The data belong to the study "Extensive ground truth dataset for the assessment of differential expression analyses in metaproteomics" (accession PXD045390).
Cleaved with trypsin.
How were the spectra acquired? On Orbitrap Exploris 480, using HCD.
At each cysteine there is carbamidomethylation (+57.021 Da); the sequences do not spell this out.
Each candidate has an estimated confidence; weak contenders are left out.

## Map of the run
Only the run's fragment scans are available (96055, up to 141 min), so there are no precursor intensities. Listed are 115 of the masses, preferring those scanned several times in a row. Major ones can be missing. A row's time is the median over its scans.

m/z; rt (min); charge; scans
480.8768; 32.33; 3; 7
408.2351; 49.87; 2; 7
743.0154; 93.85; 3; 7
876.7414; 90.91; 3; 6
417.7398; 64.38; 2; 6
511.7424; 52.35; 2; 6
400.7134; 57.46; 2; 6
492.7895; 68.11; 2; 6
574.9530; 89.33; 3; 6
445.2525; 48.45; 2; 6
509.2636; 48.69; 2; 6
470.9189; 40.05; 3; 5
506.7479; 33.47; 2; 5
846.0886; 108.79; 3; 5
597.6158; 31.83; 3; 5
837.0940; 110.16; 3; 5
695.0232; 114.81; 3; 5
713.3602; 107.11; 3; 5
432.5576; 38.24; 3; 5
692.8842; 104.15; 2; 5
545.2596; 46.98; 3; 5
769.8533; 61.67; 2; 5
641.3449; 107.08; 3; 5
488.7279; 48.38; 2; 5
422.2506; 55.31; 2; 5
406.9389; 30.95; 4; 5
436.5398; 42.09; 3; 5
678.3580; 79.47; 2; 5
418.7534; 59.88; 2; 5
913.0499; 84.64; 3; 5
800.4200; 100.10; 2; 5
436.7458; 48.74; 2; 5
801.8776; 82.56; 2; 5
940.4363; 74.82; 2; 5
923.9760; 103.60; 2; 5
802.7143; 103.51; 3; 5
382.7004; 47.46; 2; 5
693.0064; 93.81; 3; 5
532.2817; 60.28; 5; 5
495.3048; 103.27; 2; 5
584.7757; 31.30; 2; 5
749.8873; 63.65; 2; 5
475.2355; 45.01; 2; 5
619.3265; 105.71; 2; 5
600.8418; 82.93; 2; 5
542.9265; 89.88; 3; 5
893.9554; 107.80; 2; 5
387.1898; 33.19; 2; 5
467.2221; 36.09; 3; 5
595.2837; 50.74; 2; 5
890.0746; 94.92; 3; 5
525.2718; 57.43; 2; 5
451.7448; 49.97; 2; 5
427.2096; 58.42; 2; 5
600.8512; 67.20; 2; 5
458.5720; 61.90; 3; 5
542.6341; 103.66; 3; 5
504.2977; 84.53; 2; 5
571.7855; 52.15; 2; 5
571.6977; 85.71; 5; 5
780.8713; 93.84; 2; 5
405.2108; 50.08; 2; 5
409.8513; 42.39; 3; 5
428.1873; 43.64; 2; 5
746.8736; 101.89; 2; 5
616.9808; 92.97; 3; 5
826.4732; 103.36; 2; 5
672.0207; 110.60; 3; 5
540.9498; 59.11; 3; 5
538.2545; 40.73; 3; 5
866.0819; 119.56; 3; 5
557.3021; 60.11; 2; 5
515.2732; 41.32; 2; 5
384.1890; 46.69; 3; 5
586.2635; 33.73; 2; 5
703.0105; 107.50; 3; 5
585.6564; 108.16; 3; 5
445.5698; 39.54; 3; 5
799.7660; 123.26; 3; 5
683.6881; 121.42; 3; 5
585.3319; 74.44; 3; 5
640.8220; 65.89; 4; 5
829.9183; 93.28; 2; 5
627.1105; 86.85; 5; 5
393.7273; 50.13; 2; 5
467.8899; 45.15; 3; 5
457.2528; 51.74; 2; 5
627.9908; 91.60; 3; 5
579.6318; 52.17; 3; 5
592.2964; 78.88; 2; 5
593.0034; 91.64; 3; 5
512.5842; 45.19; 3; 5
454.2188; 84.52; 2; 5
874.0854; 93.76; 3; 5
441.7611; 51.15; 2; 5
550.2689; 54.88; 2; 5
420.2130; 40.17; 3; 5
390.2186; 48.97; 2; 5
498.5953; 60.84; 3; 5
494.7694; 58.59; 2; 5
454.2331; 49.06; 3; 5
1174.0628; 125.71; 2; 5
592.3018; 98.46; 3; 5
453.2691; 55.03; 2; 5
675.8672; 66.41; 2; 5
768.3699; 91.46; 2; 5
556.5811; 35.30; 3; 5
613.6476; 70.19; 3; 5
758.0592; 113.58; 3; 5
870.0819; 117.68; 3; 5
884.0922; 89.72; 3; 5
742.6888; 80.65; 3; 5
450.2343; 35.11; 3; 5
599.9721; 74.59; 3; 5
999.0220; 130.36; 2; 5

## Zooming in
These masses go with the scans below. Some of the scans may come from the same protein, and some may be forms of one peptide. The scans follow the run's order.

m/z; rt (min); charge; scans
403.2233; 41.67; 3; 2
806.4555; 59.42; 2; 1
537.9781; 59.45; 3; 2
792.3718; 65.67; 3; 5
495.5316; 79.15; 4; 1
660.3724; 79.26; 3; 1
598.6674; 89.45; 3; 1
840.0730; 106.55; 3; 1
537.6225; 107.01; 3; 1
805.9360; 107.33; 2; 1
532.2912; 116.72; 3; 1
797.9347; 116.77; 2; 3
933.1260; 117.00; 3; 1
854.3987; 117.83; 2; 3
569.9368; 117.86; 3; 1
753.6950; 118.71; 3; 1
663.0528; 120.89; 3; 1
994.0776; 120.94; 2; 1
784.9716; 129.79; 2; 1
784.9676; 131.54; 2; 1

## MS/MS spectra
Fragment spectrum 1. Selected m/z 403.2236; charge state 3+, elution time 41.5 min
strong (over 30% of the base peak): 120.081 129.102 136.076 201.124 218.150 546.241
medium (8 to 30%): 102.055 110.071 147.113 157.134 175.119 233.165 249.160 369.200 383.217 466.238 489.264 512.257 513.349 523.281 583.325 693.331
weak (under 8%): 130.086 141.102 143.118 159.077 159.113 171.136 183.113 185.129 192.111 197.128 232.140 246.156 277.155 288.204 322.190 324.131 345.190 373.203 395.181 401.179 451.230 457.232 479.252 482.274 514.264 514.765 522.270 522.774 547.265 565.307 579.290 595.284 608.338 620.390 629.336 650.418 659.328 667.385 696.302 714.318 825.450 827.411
Assignment: VRPETLEHAR
Confidence in the match: near certain
From: Glycosyltransferase (RL3629, Q1MD59, Rhizobium johnstonii)
Explained peaks:
- 175.119: y1+ +R
- 246.156: y2+ +A
- 383.217: y3+ +H
- 192.111: y3++
- 512.257: y4+ +E
- 482.274: b4+
- 583.325: b5+ +T
- 825.450: b7+ +LE
- 120.081: b2-NH3++
- 565.307: b5-H2O+
- 451.230: internal LEHA
- 102.055: imm. E
- 110.071: imm. H

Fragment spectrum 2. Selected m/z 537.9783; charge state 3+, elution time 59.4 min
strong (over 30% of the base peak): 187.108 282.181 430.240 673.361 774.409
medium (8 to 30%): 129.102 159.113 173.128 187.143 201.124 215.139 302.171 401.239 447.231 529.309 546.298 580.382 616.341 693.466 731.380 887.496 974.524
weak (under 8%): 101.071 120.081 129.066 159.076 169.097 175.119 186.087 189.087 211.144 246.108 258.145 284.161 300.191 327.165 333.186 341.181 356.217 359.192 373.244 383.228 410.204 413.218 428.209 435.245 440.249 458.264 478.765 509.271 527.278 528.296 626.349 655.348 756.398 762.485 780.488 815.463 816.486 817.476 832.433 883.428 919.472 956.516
Assignment: GALKPLISTGQVNSAR
Confidence in the match: near certain
From: Citrate synthase (citZ, Q1MGC6, Rhizobium johnstonii)
Explained peaks:
- 175.119: y1+ +R
- 333.186: y3+ +SA
- 447.231: y4+ +N
- 546.298: y5+ +V
- 731.380: y7+ +GQ
- 832.433: y8+ +T
- 129.066: b2+ +GA
- 580.382: b6+
- 693.466: b7+ +I
- 282.181: b6-NH3++
- 762.485: b8-H2O+
- 101.071: a2+
Further peaks fit a co-eluting peptide: VSLTGSVPTGR/2 at m/z 537.30, with b2+ 187.108, b3+ 300.191, b4+ 401.239, y4+ 430.240, b5+ 458.264, y5+ 529.309, y6+ 616.341, y7+ 673.361, y8+ 774.409, y9+ 887.496, y10+ 974.524

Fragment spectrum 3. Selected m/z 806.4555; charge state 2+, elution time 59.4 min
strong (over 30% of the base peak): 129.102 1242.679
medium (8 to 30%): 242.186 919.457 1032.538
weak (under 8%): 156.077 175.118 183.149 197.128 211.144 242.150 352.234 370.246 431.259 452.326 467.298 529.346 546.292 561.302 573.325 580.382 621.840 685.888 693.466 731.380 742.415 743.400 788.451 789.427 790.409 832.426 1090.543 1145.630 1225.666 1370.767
The same neutral mass as scan 2, at another charge and at about the same time. Shared peaks include scan 2's b6+, b7+, y1+, y5+, y7+ and y8+.
Assignment: GALKPLISTGQVNSAR
Confidence in the match: very likely
From: Citrate synthase (citZ, Q1MGC6, Rhizobium johnstonii)
Explained peaks:
- 175.118: y1+ +R
- 546.292: y5+
- 731.380: y7+ +GQ
- 832.426: y8+ +T
- 919.457: y9+ +S
- 1032.538: y10+ +I
- 1145.630: y11+ +L
- 573.325: y11++
- 1242.679: y12+ +P
- 621.840: y12++
- 1370.767: y13+ +K
- 685.888: y13++
- 242.150: b3+ +GAL
- 370.246: b4+ +K
- 467.298: b5+ +P
- 580.382: b6+ +L
- 693.466: b7+ +I
- 1225.666: y12-NH3+
- 352.234: b4-H2O+
- 183.149: internal PL-CO
- 211.144: internal PL
- 242.186: internal LK

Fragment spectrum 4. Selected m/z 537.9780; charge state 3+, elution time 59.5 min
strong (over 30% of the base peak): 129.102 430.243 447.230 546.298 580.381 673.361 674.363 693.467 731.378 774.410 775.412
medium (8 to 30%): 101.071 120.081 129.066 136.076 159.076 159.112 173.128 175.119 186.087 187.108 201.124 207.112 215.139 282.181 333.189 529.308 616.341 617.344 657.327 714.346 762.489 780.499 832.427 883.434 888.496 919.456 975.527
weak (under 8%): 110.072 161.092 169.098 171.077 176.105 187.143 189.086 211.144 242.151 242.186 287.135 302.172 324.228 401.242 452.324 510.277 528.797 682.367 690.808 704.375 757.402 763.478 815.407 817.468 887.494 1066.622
Same precursor as scan 2 and at about the same time. The peaks in common include scan 2's b6+, b7+, y1+, y3+, y4+, y5+, y7+ and y8+.
Assignment: GALKPLISTGQVNSAR
Confidence in the match: near certain
From: Citrate synthase (citZ, Q1MGC6, Rhizobium johnstonii)
Explained peaks:
- 175.119: y1+ +R
- 333.189: y3+ +SA
- 447.230: y4+ +N
- 546.298: y5+ +V
- 674.363: y6+ +Q
- 731.378: y7+ +G
- 832.427: y8+ +T
- 919.456: y9+ +S
- 129.066: b2+ +GA
- 242.151: b3+ +L
- 580.381: b6+ +KPL
- 693.467: b7+ +I
- 780.499: b8+ +S
- 1066.622: b11+ +TGQ
- 657.327: y6-NH3+
- 714.346: y7-NH3+
- 815.407: y8-NH3+
- 282.181: b6-NH3++
- 762.489: b8-H2O+
- 763.478: b8-NH3+
- 101.071: a2+
- 159.076: internal TG
- 161.092: internal ST-CO
- 171.077: internal ST-H2O
- 173.128: internal IS-CO
- 186.087: internal GQ
- 189.086: internal ST
- 201.124: internal IS
- 211.144: internal PL
- 242.186: internal LK
- 287.135: internal TGQ
- 302.172: internal IST
- 324.228: internal PLI
- 452.324: internal LKPL
Further peaks fit a co-eluting peptide: VSLTGSVPTGR/2 at m/z 537.30, with b2+ 187.108, b4+ 401.242, y4+ 430.243, y5+ 529.308, y6+ 616.341, y7+ 673.361, y8+ 774.410, y9+ 887.494

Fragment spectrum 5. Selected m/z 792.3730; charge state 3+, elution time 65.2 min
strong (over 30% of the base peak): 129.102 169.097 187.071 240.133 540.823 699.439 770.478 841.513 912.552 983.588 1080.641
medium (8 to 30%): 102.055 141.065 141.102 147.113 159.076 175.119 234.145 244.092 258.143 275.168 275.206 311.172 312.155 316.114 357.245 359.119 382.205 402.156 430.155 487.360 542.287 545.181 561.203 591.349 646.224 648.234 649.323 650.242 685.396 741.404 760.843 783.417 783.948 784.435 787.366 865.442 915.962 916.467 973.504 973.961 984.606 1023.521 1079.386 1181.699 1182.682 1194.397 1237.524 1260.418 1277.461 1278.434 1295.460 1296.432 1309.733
Assignment: unassigned

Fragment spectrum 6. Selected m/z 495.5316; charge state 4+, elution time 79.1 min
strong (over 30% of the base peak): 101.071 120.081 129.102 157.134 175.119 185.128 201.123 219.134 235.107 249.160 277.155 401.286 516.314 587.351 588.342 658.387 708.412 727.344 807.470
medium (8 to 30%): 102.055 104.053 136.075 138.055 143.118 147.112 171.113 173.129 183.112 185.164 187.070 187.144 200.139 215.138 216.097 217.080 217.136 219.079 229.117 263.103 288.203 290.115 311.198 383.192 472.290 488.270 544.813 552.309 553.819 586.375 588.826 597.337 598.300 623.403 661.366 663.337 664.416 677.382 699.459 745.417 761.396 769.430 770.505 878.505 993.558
Assignment: GKRPIAPDASLSQAADILR
Confidence in the match: near certain
From: Citrate synthase (citZ, Q1MGC6, Rhizobium johnstonii)
Explained peaks:
- 175.119: y1+ +R
- 288.203: y2+ +L
- 401.286: y3+ +I
- 516.314: y4+ +D
- 587.351: y5+ +A
- 658.387: y6+ +A
- 623.403: b6+
- 553.819: b11++
- 597.337: b12++ +S
- 661.366: b13++ +Q
- 488.270: b10-H2O++
- 544.813: b11-H2O++
- 588.826: b12-NH3++
- 101.071: imm. Q

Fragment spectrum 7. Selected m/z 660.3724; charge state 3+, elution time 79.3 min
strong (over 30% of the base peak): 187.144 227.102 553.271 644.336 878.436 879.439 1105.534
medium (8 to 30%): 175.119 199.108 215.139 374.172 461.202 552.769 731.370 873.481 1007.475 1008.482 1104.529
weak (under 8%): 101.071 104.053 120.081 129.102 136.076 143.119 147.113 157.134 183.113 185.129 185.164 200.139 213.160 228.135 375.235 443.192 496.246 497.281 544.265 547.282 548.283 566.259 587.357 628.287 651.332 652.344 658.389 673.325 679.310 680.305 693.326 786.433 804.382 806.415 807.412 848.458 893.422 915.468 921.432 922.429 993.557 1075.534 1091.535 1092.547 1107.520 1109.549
The same neutral mass as scan 6, at another charge and at about the same time. The peaks in common include scan 6's y1+, y5+ and y6+.
Assignment: GKRPIAPDASLSQAADILR
Confidence in the match: very likely
From: Citrate synthase (citZ, Q1MGC6, Rhizobium johnstonii)
Explained peaks:
- 175.119: y1+ +R
- 587.357: y5+
- 658.389: y6+ +A
- 786.433: y7+ +Q
- 873.481: y8+ +S
- 993.557: b10+
- 497.281: b10++
- 101.071: imm. Q
Further peaks fit a co-eluting peptide: TLPEFSPGDTVR/2 at m/z 659.84, with b2+ 215.139, y3+ 375.235, y5+ 547.282, y6+ 644.336, y7+ 731.370, y8+ 878.436, y10+ 1104.529

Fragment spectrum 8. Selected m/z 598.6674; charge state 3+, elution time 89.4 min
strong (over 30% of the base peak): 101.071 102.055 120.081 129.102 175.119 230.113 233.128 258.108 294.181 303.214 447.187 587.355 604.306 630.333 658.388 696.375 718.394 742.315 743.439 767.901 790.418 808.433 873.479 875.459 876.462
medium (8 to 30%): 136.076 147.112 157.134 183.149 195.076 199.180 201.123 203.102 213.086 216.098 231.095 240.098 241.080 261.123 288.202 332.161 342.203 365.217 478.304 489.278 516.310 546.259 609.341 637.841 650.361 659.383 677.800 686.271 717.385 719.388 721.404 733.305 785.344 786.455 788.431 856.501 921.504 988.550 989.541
Relative to scan 7, the neutral mass is about 185.11 Da lighter. Shared peaks include scan 7's y1+, y5+, y6+ and y8+. Shifted by that mass: scan 7's b10+ to 808.433 (b8+ here).
Assignment: RPIAPDASLSQAADILR
Confidence in the match: near certain
From: Citrate synthase (citZ, Q1MGC6, Rhizobium johnstonii)
Explained peaks:
- 175.119: y1+ +R
- 288.202: y2+ +L
- 516.310: y4+ +DI
- 587.355: y5+ +A
- 294.181: y5++
- 658.388: y6+ +A
- 786.455: y7+ +Q
- 873.479: y8+ +S
- 630.333: y12++
- 650.361: b6+
- 721.404: b7+ +A
- 808.433: b8+ +S
- 921.504: b9+ +L
- 790.418: b8-H2O+
- 342.203: internal DIL
- 101.071: imm. Q
Further peaks fit a co-eluting peptide: QEPYADVISAIDADKR/3 at m/z 597.64, with b2+ 258.108, y2+ 303.214, y4+ 489.278, y5+ 604.306, y6+ 717.385, y7+ 788.431, y8+ 875.459

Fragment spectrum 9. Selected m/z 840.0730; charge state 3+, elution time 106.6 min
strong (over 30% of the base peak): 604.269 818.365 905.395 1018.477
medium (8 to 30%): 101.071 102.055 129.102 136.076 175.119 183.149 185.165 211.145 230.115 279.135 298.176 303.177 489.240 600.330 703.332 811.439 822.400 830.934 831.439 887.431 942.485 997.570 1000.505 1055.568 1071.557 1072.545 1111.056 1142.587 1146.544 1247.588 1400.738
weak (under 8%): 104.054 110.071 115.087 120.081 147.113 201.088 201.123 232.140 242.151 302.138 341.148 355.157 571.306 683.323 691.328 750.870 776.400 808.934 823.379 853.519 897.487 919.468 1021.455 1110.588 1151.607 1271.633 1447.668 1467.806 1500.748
Assignment: MKNGLEDVIAAETQLSDVDGEAGR
Confidence in the match: near certain
From: Citrate synthase (citZ, Q1MGC6, Rhizobium johnstonii)
Explained peaks:
- 175.119: y1+ +R
- 232.140: y2+ +G
- 303.177: y3+ +A
- 489.240: y5+ +GE
- 604.269: y6+ +D
- 703.332: y7+ +V
- 818.365: y8+ +D
- 905.395: y9+ +S
- 1018.477: y10+ +L
- 1146.544: y11+ +Q
- 1247.588: y12+ +T
- 1447.668: y14+ +AE
- 887.431: b8+
- 1000.505: b9+ +I
- 1071.557: b10+ +A
- 1142.587: b11+ +A
- 1271.633: b12+ +E
- 1500.748: b14+ +TQ
- 750.870: b14++
- 201.088: internal AE
- 201.123: internal LS
- 230.115: internal TQ
- 242.151: internal QL
- 101.071: imm. Q
- 102.055: imm. E
- 104.054: imm. M

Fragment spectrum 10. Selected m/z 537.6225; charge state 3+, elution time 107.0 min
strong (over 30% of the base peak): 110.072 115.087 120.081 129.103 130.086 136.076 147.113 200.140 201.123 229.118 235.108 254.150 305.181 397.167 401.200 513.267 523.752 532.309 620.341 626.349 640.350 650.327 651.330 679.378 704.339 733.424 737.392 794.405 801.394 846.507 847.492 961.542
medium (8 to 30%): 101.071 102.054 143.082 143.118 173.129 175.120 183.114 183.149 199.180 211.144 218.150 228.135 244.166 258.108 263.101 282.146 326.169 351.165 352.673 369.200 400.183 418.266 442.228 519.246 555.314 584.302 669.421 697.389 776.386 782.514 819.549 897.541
Assignment: AADAALLALPPVDAM(ox)R
Confidence in the match: near certain
From: Citrate synthase (citZ, Q1MGC6, Rhizobium johnstonii)
Explained peaks:
- 175.120: y1+ +R
- 704.339: y6+
- 352.673: y6++
- 801.394: y7+ +P
- 401.200: y7++
- 143.082: b2+ +AA
- 258.108: b3+ +D
- 400.183: b5+ +AA
- 513.267: b6+ +L
- 626.349: b7+ +L
- 697.389: b8+ +A
- 737.392: y7-CH4SO+
- 369.200: y7-CH4SO++
- 679.378: b8-H2O+
- 115.087: a2+

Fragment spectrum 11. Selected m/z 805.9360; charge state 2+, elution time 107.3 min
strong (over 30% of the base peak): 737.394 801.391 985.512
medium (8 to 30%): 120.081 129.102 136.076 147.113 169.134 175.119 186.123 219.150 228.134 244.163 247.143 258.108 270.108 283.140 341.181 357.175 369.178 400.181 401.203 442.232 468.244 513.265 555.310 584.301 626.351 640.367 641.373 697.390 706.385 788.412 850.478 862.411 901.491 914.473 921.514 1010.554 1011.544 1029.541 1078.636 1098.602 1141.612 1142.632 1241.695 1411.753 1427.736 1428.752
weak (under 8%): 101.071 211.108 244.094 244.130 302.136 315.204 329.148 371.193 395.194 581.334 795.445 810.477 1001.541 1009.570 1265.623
Same neutral mass as scan 10, in a different charge state and at about the same time. Recurring here: that scan's b3+, b5+, b6+, b7+, b8+, y1+ and y7+.
Assignment: AADAALLALPPVDAM(ox)R
Confidence in the match: near certain
From: Citrate synthase (citZ, Q1MGC6, Rhizobium johnstonii)
Explained peaks:
- 175.119: y1+ +R
- 801.391: y7+
- 914.473: y8+ +L
- 985.512: y9+ +A
- 1098.602: y10+ +L
- 258.108: b3+ +AAD
- 329.148: b4+ +A
- 400.181: b5+ +A
- 513.265: b6+ +L
- 626.351: b7+ +L
- 697.390: b8+ +A
- 810.477: b9+ +L
- 737.394: y7-CH4SO+
- 850.478: y8-CH4SO+
- 921.514: y9-CH4SO+
- 371.193: internal DAAL
Further peaks fit a co-eluting peptide: DGPVVIQLM(ox)PEVAPK/2 at m/z 804.93, with y1+ 147.113, b3+ 270.108, y3+ 315.204, b4+ 369.178, b5+ 468.244, y6+ 640.367

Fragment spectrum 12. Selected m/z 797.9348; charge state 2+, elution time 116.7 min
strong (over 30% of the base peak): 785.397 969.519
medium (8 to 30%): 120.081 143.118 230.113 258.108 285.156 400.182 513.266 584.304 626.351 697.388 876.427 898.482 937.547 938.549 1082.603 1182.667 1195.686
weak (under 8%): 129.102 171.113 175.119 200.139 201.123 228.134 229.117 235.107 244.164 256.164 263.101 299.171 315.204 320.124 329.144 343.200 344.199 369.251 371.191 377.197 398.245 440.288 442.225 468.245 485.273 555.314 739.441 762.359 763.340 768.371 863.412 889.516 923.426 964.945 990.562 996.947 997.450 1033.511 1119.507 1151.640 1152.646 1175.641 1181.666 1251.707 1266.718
Relative to scan 10, this peptide measures about 15.99 Da lighter. Shared peaks include scan 10's b3+, b5+, b6+, b7+, b8+ and y1+. Moved by the same mass: that scan's y7+ to 785.397.
Assignment: AADAALLALPPVDAMR
Confidence in the match: near certain
From: Citrate synthase (citZ, Q1MGC6, Rhizobium johnstonii)
Explained peaks:
- 175.119: y1+ +R
- 377.197: y3+ +AM
- 785.397: y7+
- 898.482: y8+ +L
- 969.519: y9+ +A
- 1082.603: y10+ +L
- 1195.686: y11+ +L
- 1266.718: y12+ +A
- 258.108: b3+ +AAD
- 329.144: b4+ +A
- 400.182: b5+ +A
- 513.266: b6+ +L
- 626.351: b7+ +L
- 697.388: b8+ +A
- 768.371: y7-NH3+
- 889.516: b10-H2O+
- 230.113: a3+
- 485.273: a6+
- 256.164: internal AAL
- 369.251: internal AALL
- 371.191: internal DAAL

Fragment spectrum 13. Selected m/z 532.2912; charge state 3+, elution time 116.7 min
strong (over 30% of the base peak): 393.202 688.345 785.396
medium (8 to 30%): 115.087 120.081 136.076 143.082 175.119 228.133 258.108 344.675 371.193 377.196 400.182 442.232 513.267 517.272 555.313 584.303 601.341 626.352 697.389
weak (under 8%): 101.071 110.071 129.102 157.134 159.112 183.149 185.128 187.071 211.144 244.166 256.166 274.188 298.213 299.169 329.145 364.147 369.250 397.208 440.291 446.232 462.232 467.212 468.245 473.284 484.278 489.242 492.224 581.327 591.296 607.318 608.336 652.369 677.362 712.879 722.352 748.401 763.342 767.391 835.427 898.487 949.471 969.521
Same neutral mass as scan 12, at another charge and at about the same time. Recurring here: that scan's b6+, b7+, b8+, y1+, y3+, y7+, y8+ and y9+.
Assignment: AADAALLALPPVDAMR
Confidence in the match: near certain
From: Citrate synthase (citZ, Q1MGC6, Rhizobium johnstonii)
Explained peaks:
- 175.119: y1+ +R
- 377.196: y3+ +AM
- 492.224: y4+ +D
- 591.296: y5+ +V
- 688.345: y6+ +P
- 344.675: y6++
- 785.396: y7+ +P
- 393.202: y7++
- 898.487: y8+ +L
- 969.521: y9+ +A
- 143.082: b2+ +AA
- 258.108: b3+ +D
- 329.145: b4+ +A
- 400.182: b5+ +A
- 513.267: b6+ +L
- 626.352: b7+ +L
- 697.389: b8+ +A
- 767.391: y7-H2O+
- 608.336: b7-H2O+
- 115.087: a2+
- 157.134: internal AL-CO
- 183.149: internal LP-CO
- 185.128: internal AL
- 187.071: internal AD
- 211.144: internal LP
- 256.166: internal AAL
- 298.213: internal ALL
- 369.250: internal AALL
- 371.193: internal DAAL

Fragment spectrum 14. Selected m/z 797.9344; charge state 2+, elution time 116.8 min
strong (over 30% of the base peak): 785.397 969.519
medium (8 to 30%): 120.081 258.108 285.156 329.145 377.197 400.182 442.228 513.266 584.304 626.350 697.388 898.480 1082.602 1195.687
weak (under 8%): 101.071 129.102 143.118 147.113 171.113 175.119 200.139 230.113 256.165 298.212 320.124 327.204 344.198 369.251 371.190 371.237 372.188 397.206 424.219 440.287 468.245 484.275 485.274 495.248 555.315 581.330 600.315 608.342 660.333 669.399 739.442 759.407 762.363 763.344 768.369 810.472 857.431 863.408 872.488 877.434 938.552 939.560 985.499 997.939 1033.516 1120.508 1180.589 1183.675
Same precursor as scan 12 and at about the same time. The peaks in common include scan 12's b8+, y1+, y3+, y7+, y8+, y9+, y10+ and y11+.
Assignment: AADAALLALPPVDAMR
Confidence in the match: near certain
From: Citrate synthase (citZ, Q1MGC6, Rhizobium johnstonii)
Explained peaks:
- 175.119: y1+ +R
- 377.197: y3+ +AM
- 785.397: y7+
- 898.480: y8+ +L
- 969.519: y9+ +A
- 1082.602: y10+ +L
- 1195.687: y11+ +L
- 258.108: b3+ +AAD
- 329.145: b4+ +A
- 400.182: b5+ +A
- 513.266: b6+ +L
- 626.350: b7+ +L
- 697.388: b8+ +A
- 810.472: b9+ +L
- 768.369: y7-NH3+
- 608.342: b7-H2O+
- 230.113: a3+
- 372.188: a5+
- 485.274: a6+
- 256.165: internal AAL
- 298.212: internal ALL
- 369.251: internal AALL
- 371.190: internal DAAL
Further peaks fit a co-eluting peptide: LDKSPAFILTQFGLTGDNVTEK/3 at m/z 798.76, with y1+ 147.113, b7+ 759.407, y7+ 762.363, y8+ 863.408, b8+ 872.488, y10+ 1033.516, y11+ 1180.589

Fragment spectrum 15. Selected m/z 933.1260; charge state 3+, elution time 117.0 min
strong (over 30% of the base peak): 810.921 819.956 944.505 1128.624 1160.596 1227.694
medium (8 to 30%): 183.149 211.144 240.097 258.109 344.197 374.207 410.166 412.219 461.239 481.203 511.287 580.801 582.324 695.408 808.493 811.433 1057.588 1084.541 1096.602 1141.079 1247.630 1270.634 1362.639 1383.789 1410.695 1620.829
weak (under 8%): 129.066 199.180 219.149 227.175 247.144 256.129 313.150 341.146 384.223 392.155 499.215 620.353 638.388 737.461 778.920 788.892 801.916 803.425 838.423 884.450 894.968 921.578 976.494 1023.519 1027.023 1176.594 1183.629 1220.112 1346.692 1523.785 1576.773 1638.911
Assignment: EQTSALDTYLVTISDHGLNASTFASR
Confidence in the match: near certain
From: Citrate synthase (citZ, Q1MGC6, Rhizobium johnstonii)
Explained peaks:
- 1023.519: y10+
- 580.801: y11++ +H
- 1362.639: y13+ +SD
- 1576.773: y15+ +TI
- 788.892: y15++
- 838.423: y16++ +V
- 894.968: y17++ +L
- 976.494: y18++ +Y
- 1027.023: y19++ +T
- 1084.541: y20++ +D
- 1141.079: y21++ +L
- 1176.594: y22++ +A
- 1220.112: y23++ +S
- 1270.634: y24++ +T
- 258.109: b2+ +EQ
- 240.097: b2-H2O+
- 341.146: b3-H2O+
- 499.215: b5-H2O+
Further peaks fit a co-eluting peptide: LLPGTGVVAIPETVELTR/2 at m/z 933.04, with b2+ 227.175, b7+ 638.388, b8+ 737.461, b9+ 808.493, b10+ 921.578, y8+ 944.505, y9+ 1057.588, y10+ 1128.624, y11+ 1227.694, y13+ 1383.789, y16+ 1638.911

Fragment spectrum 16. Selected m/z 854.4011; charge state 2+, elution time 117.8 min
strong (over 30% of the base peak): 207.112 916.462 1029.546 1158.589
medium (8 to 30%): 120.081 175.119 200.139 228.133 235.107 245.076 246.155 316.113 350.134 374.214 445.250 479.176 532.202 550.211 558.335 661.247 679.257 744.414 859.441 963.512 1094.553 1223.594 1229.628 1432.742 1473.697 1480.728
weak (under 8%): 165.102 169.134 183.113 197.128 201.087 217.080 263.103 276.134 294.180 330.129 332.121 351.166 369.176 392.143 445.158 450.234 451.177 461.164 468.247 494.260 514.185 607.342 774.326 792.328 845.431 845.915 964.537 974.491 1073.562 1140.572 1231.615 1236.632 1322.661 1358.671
Assignment: SFDEAELGDWLAQAR
Confidence in the match: near certain
From: Citrate synthase (citZ, Q1MGC6, Rhizobium johnstonii)
Explained peaks:
- 175.119: y1+ +R
- 246.155: y2+ +A
- 374.214: y3+ +Q
- 445.250: y4+ +A
- 558.335: y5+ +L
- 744.414: y6+ +W
- 859.441: y7+ +D
- 916.462: y8+ +G
- 1029.546: y9+ +L
- 1158.589: y10+ +E
- 1229.628: y11+ +A
- 1358.671: y12+ +E
- 1473.697: y13+ +D
- 235.107: b2+ +SF
- 350.134: b3+ +D
- 479.176: b4+ +E
- 550.211: b5+ +A
- 679.257: b6+ +E
- 1140.572: y10-H2O+
- 332.121: b3-H2O+
- 461.164: b4-H2O+
- 532.202: b5-H2O+
- 661.247: b6-H2O+
- 774.326: b7-H2O+
- 207.112: a2+
- 201.087: internal EA
- 217.080: internal DE-CO
- 245.076: internal DE
- 263.103: internal FD
- 316.113: internal DEA
- 330.129: internal EAE
- 392.143: internal FDE
- 445.158: internal DEAE
- 120.081: imm. F
Further peaks fit a co-eluting peptide: QVGTVEMGDAILAEFK/2 at m/z 854.44, with b2+ 228.133, y2+ 294.180, y4+ 494.260, y5+ 607.342, y9+ 963.512, y10+ 1094.553, y11+ 1223.594, y12+ 1322.661, y14+ 1480.728

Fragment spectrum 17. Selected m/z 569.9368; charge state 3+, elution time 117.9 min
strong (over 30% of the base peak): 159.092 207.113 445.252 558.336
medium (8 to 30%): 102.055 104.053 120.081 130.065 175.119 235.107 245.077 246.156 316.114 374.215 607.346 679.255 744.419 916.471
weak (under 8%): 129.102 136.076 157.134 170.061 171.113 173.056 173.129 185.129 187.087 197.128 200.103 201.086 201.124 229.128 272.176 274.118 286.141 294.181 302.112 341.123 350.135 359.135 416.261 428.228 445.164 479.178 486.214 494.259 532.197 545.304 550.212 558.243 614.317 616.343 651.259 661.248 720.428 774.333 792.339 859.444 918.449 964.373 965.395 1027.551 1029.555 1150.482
The same neutral mass as scan 16, in a different charge state and at about the same time. Shared peaks include that scan's y2+, y3+, y4+, y5+, y6+, y7+, y8+ and y9+.
Assignment: SFDEAELGDWLAQAR
Confidence in the match: near certain
From: Citrate synthase (citZ, Q1MGC6, Rhizobium johnstonii)
Explained peaks:
- 175.119: y1+ +R
- 246.156: y2+ +A
- 374.215: y3+ +Q
- 445.252: y4+ +A
- 558.336: y5+ +L
- 744.419: y6+ +W
- 859.444: y7+ +D
- 916.471: y8+ +G
- 1029.555: y9+ +L
- 235.107: b2+ +SF
- 350.135: b3+ +D
- 479.178: b4+ +E
- 550.212: b5+ +A
- 679.255: b6+ +E
- 792.339: b7+ +L
- 1150.482: b10+ +GDW
- 229.128: y2-NH3+
- 428.228: y4-NH3+
- 532.197: b5-H2O+
- 661.248: b6-H2O+
- 774.333: b7-H2O+
- 207.113: a2+
- 651.259: a6+
- 157.134: internal LA-CO
- 171.113: internal LG
- 173.056: internal GD
- 185.129: internal LA
- 200.103: internal AQ
- 201.086: internal EA
- 245.077: internal DE
- 274.118: internal DW-CO
- 286.141: internal LGD
- 302.112: internal DW
- 316.114: internal DEA
- 359.135: internal GDW
- 102.055: imm. E
- 120.081: imm. F
- 159.092: imm. W
Further peaks fit a co-eluting peptide: QVGTVEMGDAILAEFK/3 at m/z 569.96, with y2+ 294.181, y4+ 494.259, y5+ 607.346, b6+ 614.317, y6+ 720.428

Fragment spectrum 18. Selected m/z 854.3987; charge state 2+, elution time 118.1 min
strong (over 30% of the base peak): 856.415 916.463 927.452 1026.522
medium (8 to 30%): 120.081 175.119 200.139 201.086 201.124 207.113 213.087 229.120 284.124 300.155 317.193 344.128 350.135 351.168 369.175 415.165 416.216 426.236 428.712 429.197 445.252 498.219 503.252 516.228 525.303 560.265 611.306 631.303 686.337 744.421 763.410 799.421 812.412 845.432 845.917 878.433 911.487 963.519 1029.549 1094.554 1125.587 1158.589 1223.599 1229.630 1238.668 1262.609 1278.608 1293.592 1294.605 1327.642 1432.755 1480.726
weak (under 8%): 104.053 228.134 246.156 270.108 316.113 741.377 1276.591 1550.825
Same precursor as scan 16 and at about the same time. Shared peaks include that scan's y1+, y2+, y4+, y6+, y8+, y9+, y10+ and y11+.
Assignment: SFDEAELGDWLAQAR
Confidence in the match: near certain
From: Citrate synthase (citZ, Q1MGC6, Rhizobium johnstonii)
Explained peaks:
- 175.119: y1+ +R
- 246.156: y2+ +A
- 445.252: y4+ +AQ
- 744.421: y6+ +WL
- 916.463: y8+ +GD
- 1029.549: y9+ +L
- 1158.589: y10+ +E
- 1229.630: y11+ +A
- 350.135: b3+ +SFD
- 207.113: a2+
- 120.081: imm. F

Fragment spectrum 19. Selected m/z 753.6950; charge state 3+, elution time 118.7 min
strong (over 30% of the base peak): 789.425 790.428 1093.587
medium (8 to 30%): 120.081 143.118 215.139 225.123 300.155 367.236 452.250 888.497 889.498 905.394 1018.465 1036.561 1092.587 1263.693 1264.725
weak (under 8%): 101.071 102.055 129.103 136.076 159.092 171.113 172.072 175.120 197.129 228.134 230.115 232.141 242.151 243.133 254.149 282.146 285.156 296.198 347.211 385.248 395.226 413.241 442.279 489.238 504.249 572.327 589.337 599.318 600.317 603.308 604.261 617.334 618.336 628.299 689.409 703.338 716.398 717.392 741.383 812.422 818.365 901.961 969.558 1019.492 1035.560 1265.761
Relative to scan 9, this peptide measures about 259.13 Da lighter. Shared peaks include scan 9's y1+, y2+, y5+, y6+, y7+, y8+, y9+ and y10+. Shifted by that mass: scan 9's b8+ to 628.299 (b6+ here), b9+ to 741.383 (b7+ here), b10+ to 812.422 (b8+ here).
Assignment: NGLEDVIAAETQLSDVDGEAGR
Confidence in the match: very likely
From: Citrate synthase (citZ, Q1MGC6, Rhizobium johnstonii)
Explained peaks:
- 175.120: y1+ +R
- 232.141: y2+ +G
- 489.238: y5+ +GEA
- 604.261: y6+ +D
- 703.338: y7+ +V
- 818.365: y8+ +D
- 905.394: y9+ +S
- 1018.465: y10+ +L
- 172.072: b2+ +NG
- 285.156: b3+ +L
- 628.299: b6+ +EDV
- 741.383: b7+ +I
- 812.422: b8+ +A
- 101.071: imm. Q
- 102.055: imm. E
Further peaks fit a co-eluting peptide: ELGIGFVPYSPLGR/2 at m/z 752.91, with b2+ 243.133, b3+ 300.155, b4+ 413.241, y4+ 442.279, b6+ 617.334, b7+ 716.398, y7+ 789.425, y8+ 888.497, y9+ 1035.560, y10+ 1092.587

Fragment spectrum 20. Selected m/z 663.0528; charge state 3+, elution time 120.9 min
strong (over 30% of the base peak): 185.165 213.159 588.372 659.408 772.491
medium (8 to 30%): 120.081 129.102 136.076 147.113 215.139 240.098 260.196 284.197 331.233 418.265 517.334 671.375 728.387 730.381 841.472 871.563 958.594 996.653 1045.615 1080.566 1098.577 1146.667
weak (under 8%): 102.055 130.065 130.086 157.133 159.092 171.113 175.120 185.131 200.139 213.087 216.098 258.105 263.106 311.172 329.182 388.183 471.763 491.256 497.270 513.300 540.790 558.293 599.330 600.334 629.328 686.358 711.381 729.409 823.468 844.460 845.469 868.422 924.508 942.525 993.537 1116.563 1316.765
Assignment: VIASTQAGLTSSVLAAVSALK
Confidence in the match: near certain
From: Citrate synthase (citZ, Q1MGC6, Rhizobium johnstonii)
Explained peaks:
- 147.113: y1+ +K
- 260.196: y2+ +L
- 331.233: y3+ +A
- 418.265: y4+ +S
- 517.334: y5+ +V
- 588.372: y6+ +A
- 659.408: y7+ +A
- 772.491: y8+ +L
- 871.563: y9+ +V
- 958.594: y10+ +S
- 1045.615: y11+ +S
- 1146.667: y12+ +T
- 1316.765: y14+ +GL
- 213.159: b2+ +VI
- 284.197: b3+ +A
- 600.334: b6+ +STQ
- 671.375: b7+ +A
- 728.387: b8+ +G
- 841.472: b9+ +L
- 942.525: b10+ +T
- 129.102: y1-H2O+
- 130.086: y1-NH3+
- 823.468: b9-H2O+
- 924.508: b10-H2O+
- 1098.577: b12-H2O+
- 185.165: a2+
- 171.113: internal GL
- 215.139: internal LT
- 329.182: internal AAVS
- 388.183: internal ASTQ

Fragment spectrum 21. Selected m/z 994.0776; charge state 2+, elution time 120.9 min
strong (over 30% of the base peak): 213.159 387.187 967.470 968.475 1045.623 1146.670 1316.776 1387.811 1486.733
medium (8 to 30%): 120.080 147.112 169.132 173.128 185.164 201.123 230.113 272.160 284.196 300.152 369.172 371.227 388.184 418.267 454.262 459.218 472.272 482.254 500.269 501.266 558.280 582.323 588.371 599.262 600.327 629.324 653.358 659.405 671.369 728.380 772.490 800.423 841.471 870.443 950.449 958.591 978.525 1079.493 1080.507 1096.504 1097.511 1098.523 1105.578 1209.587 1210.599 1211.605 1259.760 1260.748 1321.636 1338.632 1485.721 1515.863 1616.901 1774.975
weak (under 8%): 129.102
The same neutral mass as scan 20, in a different charge state and at about the same time. Shared peaks include that scan's y4+, y6+, y7+, y8+, y10+, y11+, y12+ and y14+.
Assignment: VIASTQAGLTSSVLAAVSALK
Confidence in the match: near certain
From: Citrate synthase (citZ, Q1MGC6, Rhizobium johnstonii)
Explained peaks:
- 147.112: y1+ +K
- 418.267: y4+ +SAL
- 588.371: y6+ +AV
- 659.405: y7+ +A
- 772.490: y8+ +L
- 958.591: y10+ +SV
- 1045.623: y11+ +S
- 1146.670: y12+ +T
- 1259.760: y13+ +L
- 1316.776: y14+ +G
- 1387.811: y15+ +A
- 1515.863: y16+ +Q
- 1616.901: y17+ +T
- 1774.975: y19+ +AS
- 213.159: b2+ +VI
- 284.196: b3+ +A
- 371.227: b4+ +S
- 472.272: b5+ +T
- 600.327: b6+ +Q
- 671.369: b7+ +A
- 728.380: b8+ +G
- 841.471: b9+ +L
- 129.102: y1-H2O+
- 454.262: b5-H2O+
- 582.323: b6-H2O+
- 653.358: b7-H2O+
- 185.164: a2+
- 230.113: internal TQ
- 388.184: internal ASTQ
Further peaks fit a co-eluting peptide: SIADIFQLEPGTISDYSK/2 at m/z 992.50, with b2+ 201.123, b3+ 272.160, b4+ 387.187, b5+ 500.269, y5+ 599.262, y9+ 967.470

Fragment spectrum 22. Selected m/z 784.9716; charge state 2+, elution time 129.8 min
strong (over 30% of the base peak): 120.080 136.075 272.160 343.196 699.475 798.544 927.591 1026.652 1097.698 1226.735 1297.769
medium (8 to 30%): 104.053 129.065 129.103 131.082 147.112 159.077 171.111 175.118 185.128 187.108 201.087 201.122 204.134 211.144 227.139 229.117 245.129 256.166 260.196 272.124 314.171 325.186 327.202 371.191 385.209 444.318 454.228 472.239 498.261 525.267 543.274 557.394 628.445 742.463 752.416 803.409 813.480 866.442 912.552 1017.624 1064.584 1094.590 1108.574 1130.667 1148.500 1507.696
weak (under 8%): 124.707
Assignment: SALAEAVEVAALAILK
Confidence in the match: very likely
From: Citrate synthase (citZ, Q1MGC6, Rhizobium johnstonii)
Explained peaks:
- 147.112: y1+ +K
- 260.196: y2+ +L
- 444.318: y4+ +AI
- 557.394: y5+ +L
- 628.445: y6+ +A
- 699.475: y7+ +A
- 798.544: y8+ +V
- 927.591: y9+ +E
- 1026.652: y10+ +V
- 1097.698: y11+ +A
- 1226.735: y12+ +E
- 1297.769: y13+ +A
- 159.077: b2+ +SA
- 272.160: b3+ +L
- 343.196: b4+ +A
- 472.239: b5+ +E
- 543.274: b6+ +A
- 129.103: y1-H2O+
- 325.186: b4-H2O+
- 454.228: b5-H2O+
- 525.267: b6-H2O+
- 131.082: a2+
- 171.111: internal AV
- 185.128: internal AL
- 201.087: internal AE
- 201.122: internal VE-CO
- 229.117: internal VE
- 256.166: internal ALA
- 272.124: internal AEA
- 314.171: internal LAE
- 327.202: internal AALA
- 371.191: internal AEAV
- 385.209: internal ALAE

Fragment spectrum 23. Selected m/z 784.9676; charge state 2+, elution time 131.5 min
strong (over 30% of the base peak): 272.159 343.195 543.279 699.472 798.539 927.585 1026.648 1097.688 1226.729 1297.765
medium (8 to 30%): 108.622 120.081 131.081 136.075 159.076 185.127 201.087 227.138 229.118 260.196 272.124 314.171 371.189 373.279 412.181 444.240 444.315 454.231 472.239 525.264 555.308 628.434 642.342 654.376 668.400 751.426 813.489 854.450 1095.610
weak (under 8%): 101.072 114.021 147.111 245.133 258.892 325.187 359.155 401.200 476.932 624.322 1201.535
Same precursor as scan 22, but 2 min later. Shared peaks include that scan's y6+, y7+, y8+, y9+, y10+, y11+, y12+ and y13+.
Assignment: SALAEAVEVAALAILK
Confidence in the match: near certain
From: Citrate synthase (citZ, Q1MGC6, Rhizobium johnstonii)
Explained peaks:
- 147.111: y1+ +K
- 260.196: y2+ +L
- 373.279: y3+ +I
- 444.315: y4+ +A
- 628.434: y6+ +AL
- 699.472: y7+ +A
- 798.539: y8+ +V
- 927.585: y9+ +E
- 1026.648: y10+ +V
- 1097.688: y11+ +A
- 1226.729: y12+ +E
- 1297.765: y13+ +A
- 159.076: b2+ +SA
- 272.159: b3+ +L
- 343.195: b4+ +A
- 472.239: b5+ +E
- 543.279: b6+ +A
- 642.342: b7+ +V
- 325.187: b4-H2O+
- 454.231: b5-H2O+
- 525.264: b6-H2O+
- 131.081: a2+
- 444.240: a5+
- 185.127: internal AL
- 201.087: internal AE
- 229.118: internal VE
- 272.124: internal AEA
- 314.171: internal LAE
- 371.189: internal AEAV

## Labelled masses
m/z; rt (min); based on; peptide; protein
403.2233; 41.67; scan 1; VRPETLEHAR; Glycosyltransferase (Q1MD59)
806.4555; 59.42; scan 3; GALKPLISTGQVNSAR; citZ
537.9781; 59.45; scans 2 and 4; GALKPLISTGQVNSAR; citZ
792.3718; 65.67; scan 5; not assigned; -
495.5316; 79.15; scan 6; GKRPIAPDASLSQAADILR; citZ
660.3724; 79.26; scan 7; GKRPIAPDASLSQAADILR; citZ
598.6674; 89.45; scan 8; RPIAPDASLSQAADILR; citZ
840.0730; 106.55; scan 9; MKNGLEDVIAAETQLSDVDGEAGR; citZ
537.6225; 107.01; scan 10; AADAALLALPPVDAM(ox)R; citZ
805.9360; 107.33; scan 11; AADAALLALPPVDAM(ox)R; citZ
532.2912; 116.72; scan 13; AADAALLALPPVDAMR; citZ
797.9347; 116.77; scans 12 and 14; AADAALLALPPVDAMR; citZ
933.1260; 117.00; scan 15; EQTSALDTYLVTISDHGLNASTFASR; citZ
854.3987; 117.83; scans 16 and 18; SFDEAELGDWLAQAR; citZ
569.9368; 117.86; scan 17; SFDEAELGDWLAQAR; citZ
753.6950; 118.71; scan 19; NGLEDVIAAETQLSDVDGEAGR; citZ
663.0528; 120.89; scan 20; VIASTQAGLTSSVLAAVSALK; citZ
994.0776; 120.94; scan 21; VIASTQAGLTSSVLAAVSALK; citZ
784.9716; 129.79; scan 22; SALAEAVEVAALAILK; citZ
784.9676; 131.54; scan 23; SALAEAVEVAALAILK; citZ

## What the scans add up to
- Scans 2, 3, 4, 6, 7, 8, 9, 10, 11, 12, 13, 14, 15, 16, 17, 18, 19, 20, 21, 22 and 23: 10 peptides of Citrate synthase (citZ, Q1MGC6, Rhizobium johnstonii). These scans cover residues 1-24, 56-70, 79-94, 129-147, 157-203 and 261-292 of its 362 residues.